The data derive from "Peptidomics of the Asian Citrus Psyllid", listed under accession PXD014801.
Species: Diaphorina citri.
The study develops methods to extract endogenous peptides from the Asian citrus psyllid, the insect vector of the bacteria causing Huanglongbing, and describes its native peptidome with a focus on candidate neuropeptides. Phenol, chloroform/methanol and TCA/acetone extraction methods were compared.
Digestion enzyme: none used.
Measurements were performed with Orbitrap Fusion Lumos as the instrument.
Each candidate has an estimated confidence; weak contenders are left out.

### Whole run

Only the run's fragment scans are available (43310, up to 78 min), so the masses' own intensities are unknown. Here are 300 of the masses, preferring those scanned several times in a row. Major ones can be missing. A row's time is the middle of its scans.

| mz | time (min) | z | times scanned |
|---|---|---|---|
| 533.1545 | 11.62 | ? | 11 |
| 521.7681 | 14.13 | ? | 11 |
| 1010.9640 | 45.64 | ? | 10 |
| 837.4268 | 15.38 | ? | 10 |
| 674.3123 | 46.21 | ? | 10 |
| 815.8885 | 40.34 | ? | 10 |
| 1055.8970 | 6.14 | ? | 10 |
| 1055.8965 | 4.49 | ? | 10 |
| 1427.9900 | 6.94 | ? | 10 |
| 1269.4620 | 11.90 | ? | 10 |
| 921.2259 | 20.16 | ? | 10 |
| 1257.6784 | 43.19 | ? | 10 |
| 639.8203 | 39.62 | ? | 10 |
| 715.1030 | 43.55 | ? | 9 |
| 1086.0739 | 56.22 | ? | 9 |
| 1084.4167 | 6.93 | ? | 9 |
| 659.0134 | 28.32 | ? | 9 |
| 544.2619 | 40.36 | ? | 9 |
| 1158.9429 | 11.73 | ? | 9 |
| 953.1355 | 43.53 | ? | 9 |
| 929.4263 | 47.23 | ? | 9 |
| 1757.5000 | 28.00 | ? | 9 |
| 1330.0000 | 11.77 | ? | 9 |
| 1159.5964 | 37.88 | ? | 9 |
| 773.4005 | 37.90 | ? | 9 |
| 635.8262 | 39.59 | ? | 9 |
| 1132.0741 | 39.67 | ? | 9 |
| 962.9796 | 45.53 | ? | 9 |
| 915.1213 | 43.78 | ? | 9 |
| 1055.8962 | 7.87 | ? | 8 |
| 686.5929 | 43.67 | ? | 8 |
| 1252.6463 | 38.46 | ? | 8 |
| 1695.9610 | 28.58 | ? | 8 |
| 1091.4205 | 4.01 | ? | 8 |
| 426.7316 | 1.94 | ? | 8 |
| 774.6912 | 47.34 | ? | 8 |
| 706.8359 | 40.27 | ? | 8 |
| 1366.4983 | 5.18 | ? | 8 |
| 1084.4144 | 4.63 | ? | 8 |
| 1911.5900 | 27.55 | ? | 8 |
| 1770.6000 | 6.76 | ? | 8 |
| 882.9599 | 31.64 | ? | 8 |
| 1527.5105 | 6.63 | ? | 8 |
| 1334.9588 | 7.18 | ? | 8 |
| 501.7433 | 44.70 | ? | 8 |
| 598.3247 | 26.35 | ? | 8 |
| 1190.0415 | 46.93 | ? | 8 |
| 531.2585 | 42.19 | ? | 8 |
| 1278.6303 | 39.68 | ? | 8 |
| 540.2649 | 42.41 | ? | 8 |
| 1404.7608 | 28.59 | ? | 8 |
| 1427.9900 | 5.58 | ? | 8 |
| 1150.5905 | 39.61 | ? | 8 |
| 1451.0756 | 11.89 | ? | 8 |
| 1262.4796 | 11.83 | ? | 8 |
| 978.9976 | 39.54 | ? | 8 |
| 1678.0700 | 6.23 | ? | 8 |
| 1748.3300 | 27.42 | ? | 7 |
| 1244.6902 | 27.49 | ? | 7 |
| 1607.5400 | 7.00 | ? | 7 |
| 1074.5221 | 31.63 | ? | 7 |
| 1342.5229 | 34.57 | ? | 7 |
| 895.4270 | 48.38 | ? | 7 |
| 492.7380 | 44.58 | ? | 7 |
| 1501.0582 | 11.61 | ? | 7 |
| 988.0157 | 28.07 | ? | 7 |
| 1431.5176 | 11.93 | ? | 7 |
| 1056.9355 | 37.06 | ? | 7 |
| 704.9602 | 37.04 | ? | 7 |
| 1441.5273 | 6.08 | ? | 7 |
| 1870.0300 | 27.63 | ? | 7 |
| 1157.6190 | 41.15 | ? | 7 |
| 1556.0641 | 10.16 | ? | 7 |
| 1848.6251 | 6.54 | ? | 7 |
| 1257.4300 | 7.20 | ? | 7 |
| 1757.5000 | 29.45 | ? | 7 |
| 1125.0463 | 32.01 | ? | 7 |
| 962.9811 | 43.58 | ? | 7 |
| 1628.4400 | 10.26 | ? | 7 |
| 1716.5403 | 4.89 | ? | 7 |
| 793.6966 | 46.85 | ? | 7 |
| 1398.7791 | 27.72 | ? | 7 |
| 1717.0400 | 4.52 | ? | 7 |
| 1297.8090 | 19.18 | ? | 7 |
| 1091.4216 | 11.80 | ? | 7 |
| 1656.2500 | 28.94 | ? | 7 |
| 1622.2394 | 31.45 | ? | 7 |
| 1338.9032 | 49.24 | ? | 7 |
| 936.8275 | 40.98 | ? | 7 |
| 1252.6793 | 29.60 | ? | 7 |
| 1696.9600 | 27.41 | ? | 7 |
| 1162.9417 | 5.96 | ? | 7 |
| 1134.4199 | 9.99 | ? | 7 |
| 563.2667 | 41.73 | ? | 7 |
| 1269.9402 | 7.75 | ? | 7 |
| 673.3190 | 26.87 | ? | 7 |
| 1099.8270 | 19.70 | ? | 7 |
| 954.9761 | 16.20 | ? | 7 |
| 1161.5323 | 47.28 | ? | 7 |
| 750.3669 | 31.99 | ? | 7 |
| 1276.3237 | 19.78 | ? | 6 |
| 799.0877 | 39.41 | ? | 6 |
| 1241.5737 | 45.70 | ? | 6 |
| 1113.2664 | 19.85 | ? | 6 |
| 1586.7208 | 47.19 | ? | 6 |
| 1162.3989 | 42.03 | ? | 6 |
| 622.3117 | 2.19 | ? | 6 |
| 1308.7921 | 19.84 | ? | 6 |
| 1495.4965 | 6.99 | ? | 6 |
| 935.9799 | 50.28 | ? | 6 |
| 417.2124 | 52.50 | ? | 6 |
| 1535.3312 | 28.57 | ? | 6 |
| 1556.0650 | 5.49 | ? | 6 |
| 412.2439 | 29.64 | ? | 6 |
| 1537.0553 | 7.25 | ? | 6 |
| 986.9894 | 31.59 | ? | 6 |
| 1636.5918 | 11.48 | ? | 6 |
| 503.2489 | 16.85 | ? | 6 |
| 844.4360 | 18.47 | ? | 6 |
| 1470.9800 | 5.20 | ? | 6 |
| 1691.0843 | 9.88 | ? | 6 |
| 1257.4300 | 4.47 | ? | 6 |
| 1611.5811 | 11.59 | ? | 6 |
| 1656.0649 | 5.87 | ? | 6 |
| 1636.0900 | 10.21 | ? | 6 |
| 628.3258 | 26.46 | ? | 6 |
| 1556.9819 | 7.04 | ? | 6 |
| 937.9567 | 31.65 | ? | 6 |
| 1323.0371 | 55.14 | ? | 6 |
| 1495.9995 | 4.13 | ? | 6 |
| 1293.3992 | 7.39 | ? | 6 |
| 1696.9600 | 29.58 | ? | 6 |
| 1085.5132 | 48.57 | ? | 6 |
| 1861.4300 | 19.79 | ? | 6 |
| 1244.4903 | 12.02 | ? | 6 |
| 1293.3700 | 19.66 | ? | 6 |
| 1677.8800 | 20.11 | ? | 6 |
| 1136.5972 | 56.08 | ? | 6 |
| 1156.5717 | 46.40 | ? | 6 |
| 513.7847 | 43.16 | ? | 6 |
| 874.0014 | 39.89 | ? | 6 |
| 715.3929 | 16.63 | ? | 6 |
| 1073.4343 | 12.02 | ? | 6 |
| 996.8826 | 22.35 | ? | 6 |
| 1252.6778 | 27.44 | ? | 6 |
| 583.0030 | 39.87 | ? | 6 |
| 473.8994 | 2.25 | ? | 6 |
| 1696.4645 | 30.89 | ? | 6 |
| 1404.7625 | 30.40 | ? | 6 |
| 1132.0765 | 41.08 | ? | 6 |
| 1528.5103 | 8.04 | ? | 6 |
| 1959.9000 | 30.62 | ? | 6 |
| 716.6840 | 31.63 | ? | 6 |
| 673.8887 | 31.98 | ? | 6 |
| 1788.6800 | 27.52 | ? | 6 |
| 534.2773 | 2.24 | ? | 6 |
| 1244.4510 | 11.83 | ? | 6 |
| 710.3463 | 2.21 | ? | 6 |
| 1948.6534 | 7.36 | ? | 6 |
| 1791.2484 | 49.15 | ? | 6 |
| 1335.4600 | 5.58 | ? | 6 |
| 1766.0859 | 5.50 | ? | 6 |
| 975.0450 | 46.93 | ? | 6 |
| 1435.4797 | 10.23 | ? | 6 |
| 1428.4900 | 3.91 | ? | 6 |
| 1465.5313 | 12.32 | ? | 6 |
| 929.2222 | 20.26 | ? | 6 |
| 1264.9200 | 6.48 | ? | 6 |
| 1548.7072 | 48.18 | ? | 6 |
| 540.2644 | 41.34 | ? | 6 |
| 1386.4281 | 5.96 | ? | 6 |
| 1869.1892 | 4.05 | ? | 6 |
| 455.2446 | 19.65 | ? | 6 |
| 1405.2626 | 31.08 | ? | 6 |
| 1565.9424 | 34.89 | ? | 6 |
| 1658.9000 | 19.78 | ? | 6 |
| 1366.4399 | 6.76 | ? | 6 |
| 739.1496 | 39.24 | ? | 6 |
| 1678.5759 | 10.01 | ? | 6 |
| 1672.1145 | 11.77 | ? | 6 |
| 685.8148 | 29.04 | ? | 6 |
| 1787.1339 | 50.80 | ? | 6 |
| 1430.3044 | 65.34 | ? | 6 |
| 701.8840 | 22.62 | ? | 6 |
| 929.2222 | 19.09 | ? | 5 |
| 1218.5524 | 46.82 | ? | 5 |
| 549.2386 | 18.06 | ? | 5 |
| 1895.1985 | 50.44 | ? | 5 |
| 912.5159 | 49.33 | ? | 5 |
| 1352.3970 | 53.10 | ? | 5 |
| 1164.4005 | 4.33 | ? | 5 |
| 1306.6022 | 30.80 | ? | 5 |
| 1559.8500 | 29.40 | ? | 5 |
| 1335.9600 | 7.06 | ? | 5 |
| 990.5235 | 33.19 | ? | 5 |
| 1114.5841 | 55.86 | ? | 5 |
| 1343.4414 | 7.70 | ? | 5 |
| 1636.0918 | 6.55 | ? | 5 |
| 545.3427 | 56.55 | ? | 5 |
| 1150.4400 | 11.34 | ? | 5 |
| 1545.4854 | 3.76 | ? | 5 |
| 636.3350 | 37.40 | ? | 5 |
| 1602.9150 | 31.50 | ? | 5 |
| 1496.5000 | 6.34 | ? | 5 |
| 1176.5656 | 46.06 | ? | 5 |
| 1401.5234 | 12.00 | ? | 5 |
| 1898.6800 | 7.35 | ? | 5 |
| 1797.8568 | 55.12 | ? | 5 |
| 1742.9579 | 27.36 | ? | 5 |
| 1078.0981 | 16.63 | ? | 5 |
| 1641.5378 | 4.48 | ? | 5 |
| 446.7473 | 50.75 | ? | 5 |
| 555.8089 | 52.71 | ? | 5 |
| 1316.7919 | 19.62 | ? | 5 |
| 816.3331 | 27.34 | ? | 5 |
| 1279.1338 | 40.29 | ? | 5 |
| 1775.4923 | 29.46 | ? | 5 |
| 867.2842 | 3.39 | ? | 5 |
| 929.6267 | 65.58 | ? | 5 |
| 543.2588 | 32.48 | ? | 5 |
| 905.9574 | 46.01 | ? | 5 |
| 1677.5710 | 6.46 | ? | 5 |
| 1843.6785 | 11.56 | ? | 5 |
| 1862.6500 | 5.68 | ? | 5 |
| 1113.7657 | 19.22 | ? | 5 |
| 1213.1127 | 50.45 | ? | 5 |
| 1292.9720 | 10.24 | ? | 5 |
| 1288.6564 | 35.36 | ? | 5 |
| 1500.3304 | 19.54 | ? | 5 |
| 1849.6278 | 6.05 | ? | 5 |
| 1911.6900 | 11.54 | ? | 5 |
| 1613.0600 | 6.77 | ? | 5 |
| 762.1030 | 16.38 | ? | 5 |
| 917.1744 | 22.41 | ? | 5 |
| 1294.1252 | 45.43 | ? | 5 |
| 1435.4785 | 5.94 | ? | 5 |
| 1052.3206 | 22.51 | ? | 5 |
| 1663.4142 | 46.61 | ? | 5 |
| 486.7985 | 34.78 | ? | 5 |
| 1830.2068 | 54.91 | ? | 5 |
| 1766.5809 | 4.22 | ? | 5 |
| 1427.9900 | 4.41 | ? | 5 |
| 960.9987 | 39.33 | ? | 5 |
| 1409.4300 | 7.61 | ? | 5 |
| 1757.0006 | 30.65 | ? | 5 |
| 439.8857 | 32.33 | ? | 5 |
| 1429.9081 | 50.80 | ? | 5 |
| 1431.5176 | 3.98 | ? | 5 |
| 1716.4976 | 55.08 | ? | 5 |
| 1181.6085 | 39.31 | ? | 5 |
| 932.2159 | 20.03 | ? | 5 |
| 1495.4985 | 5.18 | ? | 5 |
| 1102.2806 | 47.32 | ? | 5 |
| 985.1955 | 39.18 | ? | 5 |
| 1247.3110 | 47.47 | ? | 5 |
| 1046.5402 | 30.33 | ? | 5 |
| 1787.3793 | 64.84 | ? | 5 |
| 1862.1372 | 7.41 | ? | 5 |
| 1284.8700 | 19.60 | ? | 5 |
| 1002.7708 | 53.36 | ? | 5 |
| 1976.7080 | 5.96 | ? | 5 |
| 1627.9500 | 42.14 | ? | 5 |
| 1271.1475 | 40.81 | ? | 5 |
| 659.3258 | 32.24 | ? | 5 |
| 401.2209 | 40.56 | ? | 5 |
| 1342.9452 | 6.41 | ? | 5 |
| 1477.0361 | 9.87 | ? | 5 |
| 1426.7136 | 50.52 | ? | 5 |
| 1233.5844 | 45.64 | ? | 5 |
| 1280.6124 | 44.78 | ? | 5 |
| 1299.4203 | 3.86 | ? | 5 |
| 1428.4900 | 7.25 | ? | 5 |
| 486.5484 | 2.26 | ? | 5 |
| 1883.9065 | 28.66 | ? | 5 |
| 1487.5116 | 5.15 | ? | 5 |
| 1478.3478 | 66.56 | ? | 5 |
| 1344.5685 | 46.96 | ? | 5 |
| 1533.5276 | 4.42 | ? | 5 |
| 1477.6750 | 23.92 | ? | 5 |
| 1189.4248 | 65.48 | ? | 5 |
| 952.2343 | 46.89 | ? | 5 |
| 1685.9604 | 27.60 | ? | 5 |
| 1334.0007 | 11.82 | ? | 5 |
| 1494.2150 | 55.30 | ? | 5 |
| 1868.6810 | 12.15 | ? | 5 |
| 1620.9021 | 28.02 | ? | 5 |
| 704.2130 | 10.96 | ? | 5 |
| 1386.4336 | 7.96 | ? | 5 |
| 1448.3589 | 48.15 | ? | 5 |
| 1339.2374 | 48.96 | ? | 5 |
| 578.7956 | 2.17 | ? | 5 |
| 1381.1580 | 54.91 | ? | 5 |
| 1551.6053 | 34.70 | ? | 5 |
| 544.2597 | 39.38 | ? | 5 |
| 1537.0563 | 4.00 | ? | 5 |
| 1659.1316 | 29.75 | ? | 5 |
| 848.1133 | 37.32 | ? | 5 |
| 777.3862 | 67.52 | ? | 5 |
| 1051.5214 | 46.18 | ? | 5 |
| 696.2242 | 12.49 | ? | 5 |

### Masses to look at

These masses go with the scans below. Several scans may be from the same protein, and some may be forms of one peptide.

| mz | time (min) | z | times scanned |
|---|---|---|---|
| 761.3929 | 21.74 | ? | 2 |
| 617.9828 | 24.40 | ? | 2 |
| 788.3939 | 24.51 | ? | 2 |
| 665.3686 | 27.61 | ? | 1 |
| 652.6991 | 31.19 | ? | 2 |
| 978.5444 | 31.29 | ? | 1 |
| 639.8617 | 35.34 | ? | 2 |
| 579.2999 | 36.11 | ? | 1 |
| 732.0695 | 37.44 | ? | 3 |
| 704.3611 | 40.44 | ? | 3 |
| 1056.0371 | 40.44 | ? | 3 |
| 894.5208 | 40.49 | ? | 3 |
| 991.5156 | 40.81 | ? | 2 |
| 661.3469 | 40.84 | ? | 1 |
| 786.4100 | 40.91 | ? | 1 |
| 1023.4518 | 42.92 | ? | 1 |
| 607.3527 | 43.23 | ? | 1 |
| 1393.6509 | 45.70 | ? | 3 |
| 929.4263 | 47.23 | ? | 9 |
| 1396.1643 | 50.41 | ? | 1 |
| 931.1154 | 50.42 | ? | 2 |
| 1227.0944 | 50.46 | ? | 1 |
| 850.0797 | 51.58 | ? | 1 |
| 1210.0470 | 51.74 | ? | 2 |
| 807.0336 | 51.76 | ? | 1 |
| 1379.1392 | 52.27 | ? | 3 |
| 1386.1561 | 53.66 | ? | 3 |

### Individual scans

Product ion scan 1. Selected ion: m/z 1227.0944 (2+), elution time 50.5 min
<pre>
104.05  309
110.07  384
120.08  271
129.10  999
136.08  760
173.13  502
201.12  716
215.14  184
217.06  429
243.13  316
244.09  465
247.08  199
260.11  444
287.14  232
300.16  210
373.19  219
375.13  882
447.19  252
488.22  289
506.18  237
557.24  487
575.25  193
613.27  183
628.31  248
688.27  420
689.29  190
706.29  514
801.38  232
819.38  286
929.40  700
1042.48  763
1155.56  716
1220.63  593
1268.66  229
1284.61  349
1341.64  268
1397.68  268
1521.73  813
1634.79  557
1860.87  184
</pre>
Sequence: SLMDQMILGEDLRNEDLLEGY-(amid) 90%
Source protein: Uncharacterized protein LOC103508462 isoform X1 (LOC103508462, A0A3Q0IWU5)
Labelled peaks: 104.05 -> immonium M, 136.08 -> immonium Y, 173.13 -> a2, 201.12 -> b2, 215.14 -> internal LE-CO, 243.13 -> internal LE, 244.09 -> internal DQ, 247.08 -> internal MD, 260.11 -> internal QM, 300.16 -> internal LGE, 373.19 -> internal QMI, 375.13 -> internal MDQ, 447.19 -> b4, 488.22 -> internal LMDQ, 506.18 -> internal MDQM, 557.24 -> b5-H2O, 575.25 -> b5, 688.27 -> b6-H2O, 706.29 -> b6, 801.38 -> b7-H2O, 819.38 -> b7, 1220.63 -> y10, 1521.73 -> y13, 1634.79 -> y14, 1860.87 -> b16

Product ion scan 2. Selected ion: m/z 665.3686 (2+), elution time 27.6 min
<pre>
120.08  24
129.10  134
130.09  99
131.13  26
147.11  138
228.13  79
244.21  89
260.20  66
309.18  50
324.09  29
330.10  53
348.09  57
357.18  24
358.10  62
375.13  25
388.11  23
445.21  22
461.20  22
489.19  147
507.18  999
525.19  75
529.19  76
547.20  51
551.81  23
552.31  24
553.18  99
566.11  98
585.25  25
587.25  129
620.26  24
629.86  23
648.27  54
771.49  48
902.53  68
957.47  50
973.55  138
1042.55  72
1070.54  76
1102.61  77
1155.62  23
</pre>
Sequence: AGVEAMARNGLLK 99%
Source protein: Uncharacterized protein LOC103508462 isoform X1 (LOC103508462, A0A3Q0IWU5)
Labelled peaks: 129.10 -> y1-H2O, 130.09 -> y1-NH3, 147.11 -> y1, 228.13 -> b3, 260.20 -> y2, 357.18 -> b4, 551.81 -> y10++, 552.31 -> y10++ isotope, 629.86 -> y12++, 771.49 -> y7, 902.53 -> y8, 957.47 -> b10, 973.55 -> y9, 1042.55 -> a11, 1070.54 -> b11, 1102.61 -> y10

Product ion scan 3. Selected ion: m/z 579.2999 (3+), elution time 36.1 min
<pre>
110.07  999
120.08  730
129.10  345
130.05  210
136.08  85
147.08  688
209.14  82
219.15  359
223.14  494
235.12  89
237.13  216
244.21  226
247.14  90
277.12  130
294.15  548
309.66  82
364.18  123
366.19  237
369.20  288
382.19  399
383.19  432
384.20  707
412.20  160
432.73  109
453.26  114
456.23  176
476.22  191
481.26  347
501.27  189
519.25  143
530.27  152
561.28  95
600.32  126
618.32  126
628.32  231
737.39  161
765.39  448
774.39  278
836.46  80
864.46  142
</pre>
Sequence: HPFHVFQKLDLPEE 80%
Source protein: Uncharacterized protein LOC103508462 isoform X1 (LOC103508462, A0A3Q0IWU5), if the peptide is right
Labelled peaks: 110.07 -> immonium H, 120.08 -> immonium F, 130.05 -> y1-H2O, 235.12 -> b2, 309.66 -> b5++, 364.18 -> b3-H2O, 382.19 -> b3, 383.19 -> b6++, 384.20 -> internal FHV, 481.26 -> internal PFHV, 519.25 -> b4, 600.32 -> y10-H2O++, 618.32 -> b5, 628.32 -> internal PFHVF, 737.39 -> a6, 765.39 -> b6

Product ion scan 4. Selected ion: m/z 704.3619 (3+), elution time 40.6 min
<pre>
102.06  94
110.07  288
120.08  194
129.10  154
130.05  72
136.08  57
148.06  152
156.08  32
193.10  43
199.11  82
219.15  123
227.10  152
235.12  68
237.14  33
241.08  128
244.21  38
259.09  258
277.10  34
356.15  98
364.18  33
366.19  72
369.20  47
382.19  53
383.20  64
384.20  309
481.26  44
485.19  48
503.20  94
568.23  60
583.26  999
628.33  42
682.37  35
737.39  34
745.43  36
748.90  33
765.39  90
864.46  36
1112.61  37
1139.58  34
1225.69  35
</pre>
Sequence: FVHPFHVFQKLDLPEEE 99%
Source protein: Uncharacterized protein LOC103508462 isoform X1 (LOC103508462, A0A3Q0IWU5)
Labelled peaks: 102.06 -> immonium E, 110.07 -> immonium H, 120.08 -> immonium F, 130.05 -> y1-H2O, 148.06 -> y1, 199.11 -> internal PE-CO, 219.15 -> a2, 227.10 -> internal PE, 235.12 -> internal HP, 237.14 -> internal VH, 259.09 -> y2-H2O, 277.10 -> y2, 356.15 -> internal PEE, 366.19 -> b3-H2O, 382.19 -> internal HPF, 383.20 -> b6++, 384.20 -> b3, 481.26 -> b4, 485.19 -> y4-H2O, 503.20 -> y4, 628.33 -> b5, 682.37 -> b11-NH3++, 737.39 -> a6, 765.39 -> b6, 864.46 -> b7, 1139.58 -> b9

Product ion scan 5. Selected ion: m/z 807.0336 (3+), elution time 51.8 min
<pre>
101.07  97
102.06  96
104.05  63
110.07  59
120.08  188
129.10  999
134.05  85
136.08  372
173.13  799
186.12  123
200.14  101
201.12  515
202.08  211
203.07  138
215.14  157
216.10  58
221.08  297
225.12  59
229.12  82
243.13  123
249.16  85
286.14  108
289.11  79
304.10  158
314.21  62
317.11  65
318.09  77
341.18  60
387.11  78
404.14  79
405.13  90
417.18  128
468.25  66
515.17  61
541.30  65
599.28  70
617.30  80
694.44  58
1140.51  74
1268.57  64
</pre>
Sequence: SLLDGMIFGEDMRQYLQSNSD 90%
Source protein: Uncharacterized protein LOC103508462 isoform X1 (LOC103508462, A0A3Q0IWU5)
Labelled peaks: 101.07 -> immonium Q, 102.06 -> immonium E, 104.05 -> immonium M, 120.08 -> immonium F, 134.05 -> y1, 136.08 -> immonium Y, 173.13 -> a2, 201.12 -> b2, 202.08 -> internal SN, 203.07 -> y2-H2O, 216.10 -> internal QS, 221.08 -> y2, 229.12 -> internal LD, 289.11 -> internal SNS, 304.10 -> internal DGM, 314.21 -> b3, 317.11 -> y3-H2O, 318.09 -> y3-NH3, 404.14 -> y4-H2O, 405.13 -> y4-NH3, 417.18 -> internal LDGM, 468.25 -> b5-H2O, 599.28 -> b6-H2O, 617.30 -> b6

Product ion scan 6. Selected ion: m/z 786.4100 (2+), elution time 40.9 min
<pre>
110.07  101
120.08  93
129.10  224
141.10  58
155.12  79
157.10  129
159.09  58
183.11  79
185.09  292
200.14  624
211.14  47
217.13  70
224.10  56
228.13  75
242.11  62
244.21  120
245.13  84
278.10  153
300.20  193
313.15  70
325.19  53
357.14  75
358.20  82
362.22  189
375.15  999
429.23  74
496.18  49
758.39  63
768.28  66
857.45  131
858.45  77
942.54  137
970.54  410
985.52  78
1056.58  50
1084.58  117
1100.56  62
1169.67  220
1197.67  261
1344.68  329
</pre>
Sequence: NIPFIERDVIPSGD 99%
Source protein: Uncharacterized protein LOC103508462 isoform X1 (LOC103508462, A0A3Q0IWU5)
Labelled peaks: 120.08 -> immonium F, 157.10 -> internal PS-CO, 185.09 -> internal PS, 200.14 -> a2, 211.14 -> internal IP, 217.13 -> internal PF-CO, 224.10 -> internal PSG-H2O, 228.13 -> b2, 242.11 -> internal PSG, 245.13 -> internal PF, 278.10 -> y3, 325.19 -> b3, 357.14 -> y4-H2O, 375.15 -> y4, 758.39 -> internal PFIERD, 985.52 -> b8, 1056.58 -> a9, 1084.58 -> b9, 1100.56 -> y10, 1169.67 -> a10, 1197.67 -> b10, 1344.68 -> y12

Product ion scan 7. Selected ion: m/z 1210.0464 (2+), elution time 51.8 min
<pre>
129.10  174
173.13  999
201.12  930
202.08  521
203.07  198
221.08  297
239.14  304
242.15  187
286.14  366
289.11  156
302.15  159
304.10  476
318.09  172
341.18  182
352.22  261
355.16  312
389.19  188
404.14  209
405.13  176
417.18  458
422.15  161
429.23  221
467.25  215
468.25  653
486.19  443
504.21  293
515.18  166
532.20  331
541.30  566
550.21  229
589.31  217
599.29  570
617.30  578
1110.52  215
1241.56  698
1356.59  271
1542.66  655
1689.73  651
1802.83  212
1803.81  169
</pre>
The same neutral mass as scan 5, at another charge and at about the same time. The peaks in common include that scan's b2, b6 and y2.
Sequence: SLLDGMIFGEDMRQYLQSNSD 99%
Source protein: Uncharacterized protein LOC103508462 isoform X1 (LOC103508462, A0A3Q0IWU5)
Labelled peaks: 173.13 -> a2, 201.12 -> b2, 202.08 -> internal SN, 203.07 -> y2-H2O, 221.08 -> y2, 242.15 -> internal LQ, 286.14 -> internal LDG, 289.11 -> internal SNS, 302.15 -> internal GMI, 304.10 -> internal DGM, 318.09 -> y3-NH3, 404.14 -> y4-H2O, 405.13 -> y4-NH3, 417.18 -> internal LDGM, 422.15 -> y4, 429.23 -> b4, 468.25 -> b5-H2O, 532.20 -> y5-H2O, 550.21 -> y5, 599.29 -> b6-H2O, 617.30 -> b6, 1110.52 -> y9, 1241.56 -> y10, 1356.59 -> y11, 1542.66 -> y13, 1689.73 -> y14

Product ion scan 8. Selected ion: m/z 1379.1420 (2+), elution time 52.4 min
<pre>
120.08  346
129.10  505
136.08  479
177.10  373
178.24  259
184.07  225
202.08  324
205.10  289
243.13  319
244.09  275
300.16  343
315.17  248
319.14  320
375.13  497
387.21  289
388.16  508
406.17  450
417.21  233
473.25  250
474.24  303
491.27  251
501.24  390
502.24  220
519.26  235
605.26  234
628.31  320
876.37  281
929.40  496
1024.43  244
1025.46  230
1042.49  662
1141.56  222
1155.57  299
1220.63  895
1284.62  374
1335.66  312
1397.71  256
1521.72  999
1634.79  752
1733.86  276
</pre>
Sequence: GFNSLMDQMVLGEDLRNEDLLEGY-(amid) 90%
Source protein: a variant or close relative of Uncharacterized protein LOC103508462 isoform X1 (LOC103508462, A0A3Q0IWU5)
Labelled peaks: 120.08 -> immonium F, 136.08 -> immonium Y, 177.10 -> a2, 184.07 -> internal NS-H2O, 202.08 -> internal NS, 205.10 -> b2, 243.13 -> internal LE, 244.09 -> internal DQ, 300.16 -> internal LGE, 315.17 -> internal NSL, 319.14 -> b3, 375.13 -> internal MDQ, 388.16 -> b4-H2O, 406.17 -> b4, 491.27 -> a5, 501.24 -> b5-H2O, 502.24 -> b5-NH3, 519.26 -> b5, 876.37 -> b8-NH3, 1024.43 -> b9, 1025.46 -> b18++, 1220.63 -> y10, 1335.66 -> y11, 1521.72 -> y13, 1634.79 -> y14, 1733.86 -> y15

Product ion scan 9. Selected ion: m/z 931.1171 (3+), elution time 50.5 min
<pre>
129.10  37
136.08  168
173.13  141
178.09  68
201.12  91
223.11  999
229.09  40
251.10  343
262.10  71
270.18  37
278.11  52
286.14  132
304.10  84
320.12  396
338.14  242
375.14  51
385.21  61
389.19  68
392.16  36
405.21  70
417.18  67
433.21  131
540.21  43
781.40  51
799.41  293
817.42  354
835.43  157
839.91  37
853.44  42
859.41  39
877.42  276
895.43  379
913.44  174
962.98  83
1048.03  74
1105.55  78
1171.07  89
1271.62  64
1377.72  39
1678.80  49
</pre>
Sequence: SYSLMDGIVFGEDLRDKVLNNYNE 90%
Source protein: Uncharacterized protein LOC103508462 isoform X1 (LOC103508462, A0A3Q0IWU5)
Labelled peaks: 136.08 -> immonium Y, 173.13 -> internal SL-CO, 201.12 -> internal SL, 223.11 -> a2, 229.09 -> internal NN, 251.10 -> b2, 262.10 -> y2, 270.18 -> internal GIV, 278.11 -> internal NY, 286.14 -> internal DGI, 304.10 -> internal MDG, 320.12 -> b3-H2O, 338.14 -> b3, 385.21 -> internal DGIV, 392.16 -> internal NNY, 417.18 -> internal LMDG, 433.21 -> b4-H2O, 839.91 -> y14++, 913.44 -> y15++, 962.98 -> y16++, 1048.03 -> y18++, 1105.55 -> y19++, 1171.07 -> y20++, 1377.72 -> y11, 1678.80 -> y14

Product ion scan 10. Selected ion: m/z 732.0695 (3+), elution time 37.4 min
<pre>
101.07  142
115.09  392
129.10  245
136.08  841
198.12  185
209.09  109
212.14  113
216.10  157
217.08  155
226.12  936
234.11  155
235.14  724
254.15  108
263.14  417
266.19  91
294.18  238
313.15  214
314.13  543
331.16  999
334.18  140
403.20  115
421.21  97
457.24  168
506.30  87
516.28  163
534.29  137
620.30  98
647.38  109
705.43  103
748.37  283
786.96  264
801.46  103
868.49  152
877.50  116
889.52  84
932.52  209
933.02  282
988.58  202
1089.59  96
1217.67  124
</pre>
Sequence: YVASLIKNVKPPVYYQPQS 99%
Source protein: Uncharacterized protein LOC103508462 isoform X1 (LOC103508462, A0A3Q0IWU5)
Labelled peaks: 101.07 -> immonium Q, 136.08 -> immonium Y, 198.12 -> internal QP-CO, 216.10 -> y2-H2O, 217.08 -> y2-NH3, 226.12 -> internal QP, 234.11 -> y2, 235.14 -> a2, 263.14 -> b2, 294.18 -> internal PPV, 313.15 -> y3-H2O, 314.13 -> y3-NH3, 331.16 -> y3, 334.18 -> b3, 403.20 -> b4-H2O, 421.21 -> b4, 457.24 -> internal PPVY, 506.30 -> a5, 516.28 -> b5-H2O, 534.29 -> b5, 647.38 -> b6, 705.43 -> b13++, 748.37 -> internal PPVYYQ, 786.96 -> b14++, 868.49 -> b15++, 889.52 -> b8, 932.52 -> b16++, 933.02 -> b16++ isotope, 988.58 -> b9

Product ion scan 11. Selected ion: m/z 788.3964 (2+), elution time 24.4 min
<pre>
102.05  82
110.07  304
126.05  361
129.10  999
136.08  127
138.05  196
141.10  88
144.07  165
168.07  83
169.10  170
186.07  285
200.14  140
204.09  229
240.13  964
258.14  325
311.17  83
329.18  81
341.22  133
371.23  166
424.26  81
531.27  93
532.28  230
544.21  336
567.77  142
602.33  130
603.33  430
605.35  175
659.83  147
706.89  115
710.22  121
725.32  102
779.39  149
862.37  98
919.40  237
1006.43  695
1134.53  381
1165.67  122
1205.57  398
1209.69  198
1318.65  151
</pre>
Sequence: GTVLAKSGHRSYGQD 99%
Source protein: Uncharacterized protein LOC103508462 isoform X1 (LOC103508462, A0A3Q0IWU5)
Labelled peaks: 110.07 -> immonium H, 136.08 -> immonium Y, 200.14 -> internal AK, 240.13 -> b3-H2O, 258.14 -> b3, 371.23 -> b4, 424.26 -> b5-H2O, 567.77 -> y10++, 659.83 -> y12++, 725.32 -> y6, 779.39 -> prec-H2O++, 862.37 -> y7, 919.40 -> y8, 1006.43 -> y9, 1134.53 -> y10, 1205.57 -> y11, 1318.65 -> y12

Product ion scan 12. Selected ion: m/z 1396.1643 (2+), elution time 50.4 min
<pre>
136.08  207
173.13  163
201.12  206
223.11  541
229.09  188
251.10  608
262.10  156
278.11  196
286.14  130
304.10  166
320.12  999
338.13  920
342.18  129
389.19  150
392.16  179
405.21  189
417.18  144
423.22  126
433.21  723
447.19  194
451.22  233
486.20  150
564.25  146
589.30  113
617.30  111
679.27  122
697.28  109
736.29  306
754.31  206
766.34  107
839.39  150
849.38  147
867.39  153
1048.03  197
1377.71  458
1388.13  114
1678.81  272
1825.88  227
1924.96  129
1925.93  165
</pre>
Same neutral mass as scan 9, in a different charge state and at about the same time. Recurring here: that scan's b2, b3, y2, y11, y14 and y18++.
Sequence: SYSLMDGIVFGEDLRDKVLNNYNE 90%
Source protein: Uncharacterized protein LOC103508462 isoform X1 (LOC103508462, A0A3Q0IWU5)
Labelled peaks: 136.08 -> immonium Y, 173.13 -> internal SL-CO, 201.12 -> internal SL, 223.11 -> a2, 229.09 -> internal NN, 251.10 -> b2, 262.10 -> y2, 278.11 -> internal NY, 286.14 -> internal DGI, 304.10 -> internal MDG, 320.12 -> b3-H2O, 338.13 -> b3, 342.18 -> internal LNN, 392.16 -> internal NNY, 417.18 -> internal LMDG, 423.22 -> a4, 433.21 -> b4-H2O, 447.19 -> internal SLMD, 451.22 -> b4, 564.25 -> b5-H2O, 679.27 -> b6-H2O, 697.28 -> b6, 736.29 -> b7-H2O, 754.31 -> b7, 766.34 -> y6, 849.38 -> b8-H2O, 867.39 -> b8, 1048.03 -> y18++, 1377.71 -> y11, 1678.81 -> y14, 1825.88 -> y15, 1924.96 -> y16

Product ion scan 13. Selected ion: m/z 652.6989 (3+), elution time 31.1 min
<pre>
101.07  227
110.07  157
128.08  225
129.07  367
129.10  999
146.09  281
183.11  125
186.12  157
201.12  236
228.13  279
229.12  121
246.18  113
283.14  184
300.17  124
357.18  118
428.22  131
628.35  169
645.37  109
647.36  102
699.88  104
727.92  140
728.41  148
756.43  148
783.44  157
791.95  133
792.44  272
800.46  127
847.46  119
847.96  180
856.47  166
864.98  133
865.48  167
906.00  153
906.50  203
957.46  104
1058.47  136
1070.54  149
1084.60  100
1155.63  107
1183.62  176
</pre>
Relative to scan 2, the neutral mass is about 626.35 Da heavier. Recurring here: scan 2's b3, b4, b10 and b11. Shifted by that mass, divided by the ion's charge: that scan's y10++ to 864.98 (y16++ here).
Sequence: AGVEAMARNGLLKSINGKQ-(amid) 99%
Source protein: Uncharacterized protein LOC103508462 isoform X1 (LOC103508462, A0A3Q0IWU5)
Labelled peaks: 101.07 -> a2, 128.08 -> y1-H2O, 129.07 -> b2, 146.09 -> y1, 183.11 -> internal SI-H2O, 186.12 -> internal GK, 201.12 -> internal SI, 228.13 -> b3, 229.12 -> internal VE, 300.17 -> internal NGK, 357.18 -> b4, 428.22 -> b5, 628.35 -> y6-NH3, 645.37 -> y6, 647.36 -> b13-H2O++, 699.88 -> b14++, 756.43 -> b15++, 791.95 -> y15-NH3++, 800.46 -> y15++, 856.47 -> y16-NH3++, 864.98 -> y16++, 865.48 -> y16++ isotope, 906.00 -> b18++, 906.50 -> b18++ isotope, 957.46 -> b10, 1070.54 -> b11, 1155.63 -> a12, 1183.62 -> b12

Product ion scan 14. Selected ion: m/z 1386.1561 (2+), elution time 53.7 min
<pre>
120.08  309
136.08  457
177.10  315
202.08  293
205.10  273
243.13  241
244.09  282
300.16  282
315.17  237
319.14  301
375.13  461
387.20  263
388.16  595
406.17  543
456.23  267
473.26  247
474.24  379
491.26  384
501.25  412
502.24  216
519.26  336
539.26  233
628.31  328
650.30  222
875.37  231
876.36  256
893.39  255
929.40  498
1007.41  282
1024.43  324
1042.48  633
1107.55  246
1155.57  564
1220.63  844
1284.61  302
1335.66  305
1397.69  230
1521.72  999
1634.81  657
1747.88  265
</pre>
Against scan 1, the neutral mass is about 318.12 Da heavier. Recurring here: that scan's y10, y13 and y14. Shifted by that mass: that scan's b2 to 519.26 (b5 here), b5 to 893.39 (b8 here), b6 to 1024.43 (b9 here).
Sequence: GFNSLMDQMILGEDLRNEDLLEGY-(amid) 99%
Source protein: Uncharacterized protein LOC103508462 isoform X1 (LOC103508462, A0A3Q0IWU5)
Labelled peaks: 120.08 -> immonium F, 136.08 -> immonium Y, 177.10 -> a2, 202.08 -> internal NS, 205.10 -> b2, 243.13 -> internal LE, 244.09 -> internal DQ, 300.16 -> internal LGE, 315.17 -> internal NSL, 319.14 -> b3, 375.13 -> internal MDQ, 388.16 -> b4-H2O, 406.17 -> b4, 491.26 -> a5, 501.25 -> b5-H2O, 519.26 -> b5, 650.30 -> b6, 875.37 -> b8-H2O, 876.36 -> b8-NH3, 893.39 -> b8, 1024.43 -> b9, 1107.55 -> y9, 1220.63 -> y10, 1335.66 -> y11, 1521.72 -> y13, 1634.81 -> y14, 1747.88 -> y15

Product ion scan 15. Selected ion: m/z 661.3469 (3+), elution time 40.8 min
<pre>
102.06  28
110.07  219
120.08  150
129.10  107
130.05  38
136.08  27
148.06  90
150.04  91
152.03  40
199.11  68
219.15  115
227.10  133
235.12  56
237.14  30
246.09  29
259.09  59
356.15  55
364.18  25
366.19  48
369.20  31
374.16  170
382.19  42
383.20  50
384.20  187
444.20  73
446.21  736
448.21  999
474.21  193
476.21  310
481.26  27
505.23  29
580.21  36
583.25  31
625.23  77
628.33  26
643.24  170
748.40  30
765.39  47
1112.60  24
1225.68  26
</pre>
Compared with scan 4, the neutral mass is about 129.05 Da lighter. The peaks in common include scan 4's b3, b4, b5, b6, b6++ and y1. Shifted by that mass: that scan's y4 to 374.16 (y3 here).
Sequence: FVHPFHVFQKLDLPEE 90%
Source protein: Uncharacterized protein LOC103508462 isoform X1 (LOC103508462, A0A3Q0IWU5)
Labelled peaks: 102.06 -> immonium E, 110.07 -> immonium H, 120.08 -> immonium F, 130.05 -> y1-H2O, 148.06 -> y1, 219.15 -> a2, 259.09 -> y2-H2O, 356.15 -> y3-H2O, 366.19 -> b3-H2O, 374.16 -> y3, 382.19 -> internal HPF, 383.20 -> b6++, 384.20 -> b3, 481.26 -> b4, 628.33 -> b5, 748.40 -> b12++, 765.39 -> b6

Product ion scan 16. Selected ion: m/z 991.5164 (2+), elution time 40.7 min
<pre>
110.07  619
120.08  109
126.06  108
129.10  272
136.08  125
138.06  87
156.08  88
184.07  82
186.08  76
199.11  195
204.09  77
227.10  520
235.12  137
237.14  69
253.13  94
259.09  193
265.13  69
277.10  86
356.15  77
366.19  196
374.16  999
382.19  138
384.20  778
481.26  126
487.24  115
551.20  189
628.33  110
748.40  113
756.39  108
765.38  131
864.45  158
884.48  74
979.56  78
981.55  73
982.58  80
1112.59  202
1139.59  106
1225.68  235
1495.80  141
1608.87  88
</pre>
The same neutral mass as scan 15, in a different charge state and at about the same time. Recurring here: scan 15's b3, b4, b5, b6, b12++ and y3.
Sequence: FVHPFHVFQKLDLPEE 99%
Source protein: Uncharacterized protein LOC103508462 isoform X1 (LOC103508462, A0A3Q0IWU5)
Labelled peaks: 110.07 -> immonium H, 120.08 -> immonium F, 199.11 -> internal PE-CO, 227.10 -> internal PE, 235.12 -> internal HP, 237.14 -> internal VH, 259.09 -> y2-H2O, 277.10 -> y2, 356.15 -> y3-H2O, 366.19 -> b3-H2O, 374.16 -> y3, 382.19 -> internal HPF, 384.20 -> b3, 481.26 -> b4, 487.24 -> y4, 628.33 -> b5, 748.40 -> b12++, 756.39 -> internal PFHVFQ, 765.38 -> b6, 864.45 -> b7, 1139.59 -> b9, 1495.80 -> b12, 1608.87 -> b13

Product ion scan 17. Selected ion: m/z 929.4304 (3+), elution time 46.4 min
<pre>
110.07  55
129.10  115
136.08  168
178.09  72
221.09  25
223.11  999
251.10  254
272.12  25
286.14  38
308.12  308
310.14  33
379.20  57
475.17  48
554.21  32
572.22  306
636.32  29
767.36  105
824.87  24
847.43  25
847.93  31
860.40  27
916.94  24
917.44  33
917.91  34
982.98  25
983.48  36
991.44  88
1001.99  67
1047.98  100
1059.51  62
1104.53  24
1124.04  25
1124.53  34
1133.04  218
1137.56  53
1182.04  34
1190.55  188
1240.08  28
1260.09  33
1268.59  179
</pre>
Sequence: SYGVDGLIFGEDMRRYLQNPPDED 99%
Source protein: Uncharacterized protein LOC103508462 isoform X1 (LOC103508462, A0A3Q0IWU5)
Labelled peaks: 136.08 -> immonium Y, 221.09 -> internal YG, 223.11 -> a2, 251.10 -> b2, 272.12 -> internal GVD, 286.14 -> internal DGL, 308.12 -> b3, 310.14 -> internal PPD, 475.17 -> y4, 554.21 -> y5-H2O, 572.22 -> y5, 767.36 -> y12++, 824.87 -> y13++, 917.91 -> y15++, 991.44 -> y16++, 1047.98 -> y17++, 1104.53 -> y18++, 1124.04 -> y19-H2O++, 1124.53 -> y19-NH3++, 1133.04 -> y19++, 1182.04 -> y20-NH3++, 1190.55 -> y20++, 1240.08 -> y21++, 1260.09 -> y22-NH3++, 1268.59 -> y22++

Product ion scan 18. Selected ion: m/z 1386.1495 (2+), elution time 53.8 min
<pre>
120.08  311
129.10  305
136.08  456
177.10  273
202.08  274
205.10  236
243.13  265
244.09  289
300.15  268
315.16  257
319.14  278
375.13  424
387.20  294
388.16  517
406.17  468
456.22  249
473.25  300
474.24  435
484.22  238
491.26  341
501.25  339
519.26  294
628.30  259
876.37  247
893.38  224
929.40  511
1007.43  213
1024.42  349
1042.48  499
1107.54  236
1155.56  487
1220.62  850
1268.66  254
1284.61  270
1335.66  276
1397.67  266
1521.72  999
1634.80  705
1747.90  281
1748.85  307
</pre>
Same precursor as scan 14 and at about the same time. Recurring here: that scan's b8, b9, y9, y10, y11, y13, y14 and y15.
Sequence: GFNSLMDQMILGEDLRNEDLLEGY-(amid) 90%
Source protein: Uncharacterized protein LOC103508462 isoform X1 (LOC103508462, A0A3Q0IWU5)
Labelled peaks: 120.08 -> immonium F, 136.08 -> immonium Y, 177.10 -> a2, 202.08 -> internal NS, 205.10 -> b2, 243.13 -> internal LE, 244.09 -> internal DQ, 300.15 -> internal LGE, 315.16 -> internal NSL, 319.14 -> b3, 375.13 -> internal MDQ, 388.16 -> b4-H2O, 406.17 -> b4, 491.26 -> a5, 501.25 -> b5-H2O, 519.26 -> b5, 893.38 -> b8, 1024.42 -> b9, 1107.54 -> y9, 1220.62 -> y10, 1335.66 -> y11, 1521.72 -> y13, 1634.80 -> y14, 1747.90 -> y15

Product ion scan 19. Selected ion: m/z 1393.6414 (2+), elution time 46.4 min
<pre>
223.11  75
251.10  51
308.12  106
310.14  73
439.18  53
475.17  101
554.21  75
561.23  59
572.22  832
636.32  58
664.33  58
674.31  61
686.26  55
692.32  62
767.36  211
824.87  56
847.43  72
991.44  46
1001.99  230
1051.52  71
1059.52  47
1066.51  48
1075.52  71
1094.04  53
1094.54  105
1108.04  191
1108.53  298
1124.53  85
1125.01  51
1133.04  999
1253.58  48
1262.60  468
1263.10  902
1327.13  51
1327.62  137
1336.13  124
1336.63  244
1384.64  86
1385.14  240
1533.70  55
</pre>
Same neutral mass as scan 17, at another charge and at about the same time. The peaks in common include that scan's b2, b3, y4, y5, y12++, y13++, y16++ and y19++.
Sequence: SYGVDGLIFGEDMRRYLQNPPDED 99%
Source protein: Uncharacterized protein LOC103508462 isoform X1 (LOC103508462, A0A3Q0IWU5)
Labelled peaks: 223.11 -> a2, 251.10 -> b2, 308.12 -> b3, 310.14 -> internal PPD, 439.18 -> internal PPDE, 475.17 -> y4, 554.21 -> y5-H2O, 561.23 -> b6-H2O, 572.22 -> y5, 664.33 -> a7, 674.31 -> b7-H2O, 686.26 -> y6, 692.32 -> b7, 767.36 -> y12++, 824.87 -> y13++, 991.44 -> y16++, 1108.04 -> b19++, 1108.53 -> b19++ isotope, 1124.53 -> y19-NH3++, 1133.04 -> y19++, 1253.58 -> b12, 1262.60 -> b22++, 1263.10 -> b22++ isotope, 1327.13 -> b23++, 1327.62 -> b23++ isotope, 1384.64 -> prec-H2O++, 1385.14 -> prec-NH3++, 1533.70 -> y12

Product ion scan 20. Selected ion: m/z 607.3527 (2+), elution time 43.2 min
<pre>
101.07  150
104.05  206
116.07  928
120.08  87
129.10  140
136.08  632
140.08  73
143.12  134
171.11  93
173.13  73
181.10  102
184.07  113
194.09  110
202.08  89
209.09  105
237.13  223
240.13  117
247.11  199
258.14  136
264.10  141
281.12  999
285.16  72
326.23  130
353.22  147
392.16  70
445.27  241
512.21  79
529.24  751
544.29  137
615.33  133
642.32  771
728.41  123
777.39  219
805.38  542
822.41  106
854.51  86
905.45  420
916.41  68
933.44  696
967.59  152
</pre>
Sequence: GLSILAKNGLMP 90%
Source protein: Uncharacterized protein LOC103508462 isoform X1 (LOC103508462, A0A3Q0IWU5)
Labelled peaks: 104.05 -> immonium M, 116.07 -> y1, 143.12 -> a2, 171.11 -> b2, 240.13 -> b3-H2O, 247.11 -> y2, 258.14 -> b3, 285.16 -> internal NGL, 353.22 -> b4-H2O, 854.51 -> b9, 967.59 -> b10

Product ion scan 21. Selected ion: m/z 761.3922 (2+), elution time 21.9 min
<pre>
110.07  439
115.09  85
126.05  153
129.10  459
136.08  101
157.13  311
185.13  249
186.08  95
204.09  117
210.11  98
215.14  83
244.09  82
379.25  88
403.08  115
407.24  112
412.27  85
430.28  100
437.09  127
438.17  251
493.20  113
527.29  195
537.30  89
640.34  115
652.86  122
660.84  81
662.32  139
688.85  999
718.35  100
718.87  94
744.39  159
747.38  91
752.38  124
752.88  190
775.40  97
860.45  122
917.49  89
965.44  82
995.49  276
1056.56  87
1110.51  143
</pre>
Sequence: ALARDGYLGRTSDQ-(amid) 99%
Source protein: Uncharacterized protein LOC103508462 isoform X1 (LOC103508462, A0A3Q0IWU5)
Labelled peaks: 136.08 -> immonium Y, 157.13 -> a2, 185.13 -> b2, 244.09 -> y2-NH3, 412.27 -> b4, 527.29 -> b5, 537.30 -> b10++, 662.32 -> y6, 688.85 -> b13++, 747.38 -> b7, 752.38 -> prec-H2O++, 752.88 -> prec-NH3++, 775.40 -> y7, 860.45 -> b8, 917.49 -> b9, 995.49 -> y9, 1056.56 -> b10-NH3, 1110.51 -> y10

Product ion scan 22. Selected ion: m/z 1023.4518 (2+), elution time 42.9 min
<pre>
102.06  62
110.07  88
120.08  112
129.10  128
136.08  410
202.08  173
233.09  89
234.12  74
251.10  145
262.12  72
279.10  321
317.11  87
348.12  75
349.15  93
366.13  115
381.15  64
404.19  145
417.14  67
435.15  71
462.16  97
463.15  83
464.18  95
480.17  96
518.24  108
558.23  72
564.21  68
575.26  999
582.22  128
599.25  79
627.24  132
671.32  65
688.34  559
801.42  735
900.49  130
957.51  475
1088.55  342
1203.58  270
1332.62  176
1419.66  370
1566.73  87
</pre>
Sequence: YDSNFSEDMGVLLGNNRD 99%
Source protein: Uncharacterized protein LOC103508462 isoform X1 (LOC103508462, A0A3Q0IWU5)
Labelled peaks: 102.06 -> immonium E, 120.08 -> immonium F, 136.08 -> immonium Y, 202.08 -> internal SN, 234.12 -> internal NF-CO, 251.10 -> a2, 262.12 -> internal NF, 279.10 -> b2, 317.11 -> internal DSN, 348.12 -> b3-H2O, 349.15 -> internal SNF, 366.13 -> b3, 404.19 -> y3, 462.16 -> b4-H2O, 463.15 -> b4-NH3, 464.18 -> internal DSNF, 480.17 -> b4, 518.24 -> y4, 558.23 -> y5-NH3, 575.26 -> y5, 599.25 -> a5, 627.24 -> b5, 671.32 -> y6-NH3, 688.34 -> y6, 801.42 -> y7, 900.49 -> y8, 957.51 -> y9, 1088.55 -> y10, 1203.58 -> y11, 1332.62 -> y12, 1419.66 -> y13, 1566.73 -> y14

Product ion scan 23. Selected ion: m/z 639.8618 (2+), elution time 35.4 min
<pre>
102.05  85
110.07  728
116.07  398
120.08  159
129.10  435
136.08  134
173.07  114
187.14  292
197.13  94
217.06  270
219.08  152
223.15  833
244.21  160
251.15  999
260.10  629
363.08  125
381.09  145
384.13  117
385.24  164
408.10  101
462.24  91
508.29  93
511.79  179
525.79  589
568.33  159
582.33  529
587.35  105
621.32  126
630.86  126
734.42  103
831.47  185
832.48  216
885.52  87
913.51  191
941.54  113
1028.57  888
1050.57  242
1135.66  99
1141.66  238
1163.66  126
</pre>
Sequence: HLSSLARDGLIP 90%
Source protein: Uncharacterized protein LOC103508462 isoform X1 (LOC103508462, A0A3Q0IWU5)
Labelled peaks: 110.07 -> immonium H, 116.07 -> y1, 223.15 -> a2, 251.15 -> b2, 525.79 -> b10++, 582.33 -> b11++, 630.86 -> prec-H2O++, 941.54 -> y9, 1028.57 -> y10, 1050.57 -> b10, 1135.66 -> a11, 1141.66 -> y11, 1163.66 -> b11

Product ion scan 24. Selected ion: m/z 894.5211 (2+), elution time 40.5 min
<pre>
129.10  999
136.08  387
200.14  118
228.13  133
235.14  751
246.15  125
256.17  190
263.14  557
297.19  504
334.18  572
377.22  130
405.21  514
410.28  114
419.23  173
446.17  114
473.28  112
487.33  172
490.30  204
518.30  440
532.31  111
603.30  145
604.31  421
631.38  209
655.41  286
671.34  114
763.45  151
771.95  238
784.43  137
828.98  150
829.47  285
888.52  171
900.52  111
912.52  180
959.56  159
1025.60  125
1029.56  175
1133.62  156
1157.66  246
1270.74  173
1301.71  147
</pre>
Sequence: YVAALLKEASSPAKINI 99%
Source protein: Uncharacterized protein LOC103508462 isoform X1 (LOC103508462, A0A3Q0IWU5)
Labelled peaks: 136.08 -> immonium Y, 200.14 -> internal AK, 228.13 -> y2-H2O, 235.14 -> a2, 246.15 -> y2, 256.17 -> internal AAL, 263.14 -> b2, 297.19 -> internal PAK, 334.18 -> b3, 377.22 -> a4, 405.21 -> b4, 410.28 -> internal PAKI, 487.33 -> y4, 490.30 -> a5, 518.30 -> b5, 631.38 -> b6, 655.41 -> y6, 763.45 -> y15++, 771.95 -> b15++, 828.98 -> b16++, 829.47 -> b16++ isotope, 888.52 -> b8, 900.52 -> y9, 959.56 -> b9, 1029.56 -> y10, 1133.62 -> b11, 1157.66 -> y11, 1270.74 -> y12, 1301.71 -> b13

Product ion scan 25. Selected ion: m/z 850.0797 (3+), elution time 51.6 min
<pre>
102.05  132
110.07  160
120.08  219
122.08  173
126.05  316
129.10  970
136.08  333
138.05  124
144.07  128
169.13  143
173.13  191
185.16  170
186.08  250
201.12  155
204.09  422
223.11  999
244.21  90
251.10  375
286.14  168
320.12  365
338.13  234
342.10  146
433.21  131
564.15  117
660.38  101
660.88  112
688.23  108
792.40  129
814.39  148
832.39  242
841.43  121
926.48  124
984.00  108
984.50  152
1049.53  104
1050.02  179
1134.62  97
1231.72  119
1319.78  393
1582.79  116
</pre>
Relative to scan 12, the neutral mass is about 243.10 Da lighter. The peaks in common include that scan's b2 and b3. Shifted by that mass, divided by the ion's charge: that scan's y11 to 1134.62 (y9 here), y15 to 1582.79 (y13 here), y18++ to 926.48 (y16++ here).
Sequence: SYSLMDGIVFGEDLRDKVLNNY 90%
Source protein: Uncharacterized protein LOC103508462 isoform X1 (LOC103508462, A0A3Q0IWU5)
Labelled peaks: 102.05 -> immonium E, 120.08 -> immonium F, 136.08 -> immonium Y, 223.11 -> a2, 251.10 -> b2, 286.14 -> internal DGI, 320.12 -> b3-H2O, 338.13 -> b3, 433.21 -> b4-H2O, 841.43 -> y14++, 926.48 -> y16++, 984.00 -> y17++, 984.50 -> y17++ isotope, 1049.53 -> y18++, 1134.62 -> y9, 1582.79 -> y13

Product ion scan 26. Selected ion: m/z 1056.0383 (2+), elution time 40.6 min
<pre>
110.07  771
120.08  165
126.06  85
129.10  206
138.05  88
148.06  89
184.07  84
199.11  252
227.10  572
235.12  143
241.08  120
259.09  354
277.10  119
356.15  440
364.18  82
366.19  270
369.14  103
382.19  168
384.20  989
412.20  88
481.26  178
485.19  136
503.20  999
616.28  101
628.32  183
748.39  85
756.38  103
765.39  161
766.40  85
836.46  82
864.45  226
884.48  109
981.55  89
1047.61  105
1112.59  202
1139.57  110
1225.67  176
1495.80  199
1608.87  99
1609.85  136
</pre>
The same neutral mass as scan 4, at another charge and at about the same time. The peaks in common include scan 4's b4, b5, b6, b7, b9, y1, y2 and y4.
Sequence: FVHPFHVFQKLDLPEEE 99%
Source protein: Uncharacterized protein LOC103508462 isoform X1 (LOC103508462, A0A3Q0IWU5)
Labelled peaks: 110.07 -> immonium H, 120.08 -> immonium F, 148.06 -> y1, 199.11 -> internal PE-CO, 227.10 -> internal PE, 235.12 -> internal HP, 259.09 -> y2-H2O, 277.10 -> y2, 356.15 -> internal PEE, 366.19 -> b3-H2O, 382.19 -> internal HPF, 384.20 -> b3, 481.26 -> b4, 485.19 -> y4-H2O, 503.20 -> y4, 616.28 -> y5, 628.32 -> b5, 748.39 -> b12++, 756.38 -> internal PFHVFQ, 765.39 -> b6, 836.46 -> a7, 864.45 -> b7, 1139.57 -> b9, 1495.80 -> b12, 1608.87 -> b13

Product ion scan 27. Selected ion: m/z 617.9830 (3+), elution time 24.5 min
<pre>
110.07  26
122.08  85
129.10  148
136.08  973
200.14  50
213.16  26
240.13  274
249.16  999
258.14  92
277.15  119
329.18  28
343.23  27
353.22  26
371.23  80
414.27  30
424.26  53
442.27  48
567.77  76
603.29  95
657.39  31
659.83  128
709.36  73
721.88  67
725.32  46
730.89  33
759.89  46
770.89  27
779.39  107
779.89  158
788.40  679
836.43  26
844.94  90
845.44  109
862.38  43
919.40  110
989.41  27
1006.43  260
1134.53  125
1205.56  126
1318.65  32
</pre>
Compared with scan 11, the neutral mass is about 276.15 Da heavier. The peaks in common include that scan's y7, y8, y9, y10, y10++, y11, y12 and y12++.
Sequence: YIGTVLAKSGHRSYGQD 99%
Source protein: Uncharacterized protein LOC103508462 isoform X1 (LOC103508462, A0A3Q0IWU5)
Labelled peaks: 110.07 -> immonium H, 136.08 -> immonium Y, 200.14 -> internal AK, 213.16 -> internal VL, 240.13 -> internal GTV-H2O, 249.16 -> a2, 258.14 -> internal GTV, 277.15 -> b2, 371.23 -> internal IGTV, 567.77 -> y10++, 603.29 -> y11++, 659.83 -> y12++, 709.36 -> y13++, 725.32 -> y6, 759.89 -> y14++, 779.39 -> y15-H2O++, 779.89 -> y15-NH3++, 788.40 -> y15++, 836.43 -> y16-NH3++, 844.94 -> y16++, 845.44 -> y16++ isotope, 862.38 -> y7, 919.40 -> y8, 989.41 -> y9-NH3, 1006.43 -> y9, 1134.53 -> y10, 1205.56 -> y11, 1318.65 -> y12

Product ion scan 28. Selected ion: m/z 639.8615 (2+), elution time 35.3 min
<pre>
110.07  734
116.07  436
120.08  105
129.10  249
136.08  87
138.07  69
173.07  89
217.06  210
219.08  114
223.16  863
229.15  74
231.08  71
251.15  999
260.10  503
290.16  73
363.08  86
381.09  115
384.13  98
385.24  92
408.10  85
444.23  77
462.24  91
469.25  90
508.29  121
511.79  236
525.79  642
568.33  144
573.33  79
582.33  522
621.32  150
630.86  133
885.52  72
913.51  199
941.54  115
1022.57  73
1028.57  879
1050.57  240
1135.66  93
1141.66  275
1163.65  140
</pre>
Same precursor as scan 23 and at about the same time. Recurring here: that scan's b10, b10++, b11, b11++, y1, y9, y10 and y11.
Sequence: HLSSLARDGLIP 99%
Source protein: Uncharacterized protein LOC103508462 isoform X1 (LOC103508462, A0A3Q0IWU5)
Labelled peaks: 110.07 -> immonium H, 116.07 -> y1, 223.16 -> a2, 229.15 -> y2, 251.15 -> b2, 469.25 -> b9++, 525.79 -> b10++, 573.33 -> b11-H2O++, 582.33 -> b11++, 630.86 -> prec-H2O++, 941.54 -> y9, 1022.57 -> a10, 1028.57 -> y10, 1050.57 -> b10, 1135.66 -> a11, 1141.66 -> y11, 1163.65 -> b11

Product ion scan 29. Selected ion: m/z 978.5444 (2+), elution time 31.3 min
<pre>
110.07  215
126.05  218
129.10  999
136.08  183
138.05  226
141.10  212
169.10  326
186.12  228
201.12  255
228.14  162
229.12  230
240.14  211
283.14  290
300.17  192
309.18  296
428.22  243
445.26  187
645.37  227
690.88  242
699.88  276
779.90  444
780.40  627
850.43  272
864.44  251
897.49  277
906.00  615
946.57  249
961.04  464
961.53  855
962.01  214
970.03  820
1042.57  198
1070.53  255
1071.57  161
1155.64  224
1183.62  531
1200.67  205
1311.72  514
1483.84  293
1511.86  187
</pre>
Same neutral mass as scan 13, at another charge and at about the same time. Recurring here: that scan's b3, b5, b11, b12, b14++, b18++ and y6.
Sequence: AGVEAMARNGLLKSINGKQ-(amid) 90%
Source protein: Uncharacterized protein LOC103508462 isoform X1 (LOC103508462, A0A3Q0IWU5)
Labelled peaks: 228.14 -> b3, 300.17 -> internal NGK, 428.22 -> b5, 445.26 -> y4, 645.37 -> y6, 690.88 -> b14-H2O++, 699.88 -> b14++, 897.49 -> b18-NH3++, 906.00 -> b18++, 970.03 -> prec-NH3++, 1070.53 -> b11, 1183.62 -> b12, 1311.72 -> b13, 1483.84 -> a15, 1511.86 -> b15

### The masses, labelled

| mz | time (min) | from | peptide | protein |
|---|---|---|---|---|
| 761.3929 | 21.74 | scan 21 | ALARDGYLGRTSDQ-(amid) | Uncharacterized protein LOC103508462 isoform X1 (A0A3Q0IWU5) |
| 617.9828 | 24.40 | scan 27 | YIGTVLAKSGHRSYGQD | Uncharacterized protein LOC103508462 isoform X1 (A0A3Q0IWU5) |
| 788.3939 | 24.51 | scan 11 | GTVLAKSGHRSYGQD | Uncharacterized protein LOC103508462 isoform X1 (A0A3Q0IWU5) |
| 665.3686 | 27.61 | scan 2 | AGVEAMARNGLLK | Uncharacterized protein LOC103508462 isoform X1 (A0A3Q0IWU5) |
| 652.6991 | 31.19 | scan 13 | AGVEAMARNGLLKSINGKQ-(amid) | Uncharacterized protein LOC103508462 isoform X1 (A0A3Q0IWU5) |
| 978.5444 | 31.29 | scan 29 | AGVEAMARNGLLKSINGKQ-(amid) | Uncharacterized protein LOC103508462 isoform X1 (A0A3Q0IWU5) |
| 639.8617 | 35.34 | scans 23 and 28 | HLSSLARDGLIP | Uncharacterized protein LOC103508462 isoform X1 (A0A3Q0IWU5) |
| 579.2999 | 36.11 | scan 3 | HPFHVFQKLDLPEE (uncertain) | Uncharacterized protein LOC103508462 isoform X1 (A0A3Q0IWU5), if the peptide is right |
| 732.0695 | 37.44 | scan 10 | YVASLIKNVKPPVYYQPQS | Uncharacterized protein LOC103508462 isoform X1 (A0A3Q0IWU5) |
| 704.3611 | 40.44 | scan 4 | FVHPFHVFQKLDLPEEE | Uncharacterized protein LOC103508462 isoform X1 (A0A3Q0IWU5) |
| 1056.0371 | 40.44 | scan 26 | FVHPFHVFQKLDLPEEE | Uncharacterized protein LOC103508462 isoform X1 (A0A3Q0IWU5) |
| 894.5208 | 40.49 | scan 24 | YVAALLKEASSPAKINI | Uncharacterized protein LOC103508462 isoform X1 (A0A3Q0IWU5) |
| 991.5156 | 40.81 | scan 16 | FVHPFHVFQKLDLPEE | Uncharacterized protein LOC103508462 isoform X1 (A0A3Q0IWU5) |
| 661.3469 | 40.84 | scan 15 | FVHPFHVFQKLDLPEE | Uncharacterized protein LOC103508462 isoform X1 (A0A3Q0IWU5) |
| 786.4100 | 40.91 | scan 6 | NIPFIERDVIPSGD | Uncharacterized protein LOC103508462 isoform X1 (A0A3Q0IWU5) |
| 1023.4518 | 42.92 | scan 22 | YDSNFSEDMGVLLGNNRD | Uncharacterized protein LOC103508462 isoform X1 (A0A3Q0IWU5) |
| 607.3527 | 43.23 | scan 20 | GLSILAKNGLMP | Uncharacterized protein LOC103508462 isoform X1 (A0A3Q0IWU5) |
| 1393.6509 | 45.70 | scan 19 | SYGVDGLIFGEDMRRYLQNPPDED | Uncharacterized protein LOC103508462 isoform X1 (A0A3Q0IWU5) |
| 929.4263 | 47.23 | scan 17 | SYGVDGLIFGEDMRRYLQNPPDED | Uncharacterized protein LOC103508462 isoform X1 (A0A3Q0IWU5) |
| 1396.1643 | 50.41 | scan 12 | SYSLMDGIVFGEDLRDKVLNNYNE | Uncharacterized protein LOC103508462 isoform X1 (A0A3Q0IWU5) |
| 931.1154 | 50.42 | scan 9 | SYSLMDGIVFGEDLRDKVLNNYNE | Uncharacterized protein LOC103508462 isoform X1 (A0A3Q0IWU5) |
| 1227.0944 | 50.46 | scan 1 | SLMDQMILGEDLRNEDLLEGY-(amid) | Uncharacterized protein LOC103508462 isoform X1 (A0A3Q0IWU5) |
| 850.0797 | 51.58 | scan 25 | SYSLMDGIVFGEDLRDKVLNNY | Uncharacterized protein LOC103508462 isoform X1 (A0A3Q0IWU5) |
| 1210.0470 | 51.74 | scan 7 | SLLDGMIFGEDMRQYLQSNSD | Uncharacterized protein LOC103508462 isoform X1 (A0A3Q0IWU5) |
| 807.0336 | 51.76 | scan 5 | SLLDGMIFGEDMRQYLQSNSD | Uncharacterized protein LOC103508462 isoform X1 (A0A3Q0IWU5) |
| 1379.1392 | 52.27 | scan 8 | GFNSLMDQMVLGEDLRNEDLLEGY-(amid) | a variant or close relative of Uncharacterized protein LOC103508462 isoform X1 (A0A3Q0IWU5) |
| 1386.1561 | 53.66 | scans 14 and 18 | GFNSLMDQMILGEDLRNEDLLEGY-(amid) | Uncharacterized protein LOC103508462 isoform X1 (A0A3Q0IWU5) |

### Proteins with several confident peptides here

- Scans 1, 2, 4, 5, 6, 7, 8, 9, 10, 11, 12, 13, 14, 15, 16, 17, 18, 19, 20, 21, 22, 23, 24, 25, 26, 27, 28 and 29: 20 peptides of Uncharacterized protein LOC103508462 isoform X1 (LOC103508462, A0A3Q0IWU5) or of its close relatives. Scan 3 may belong here too.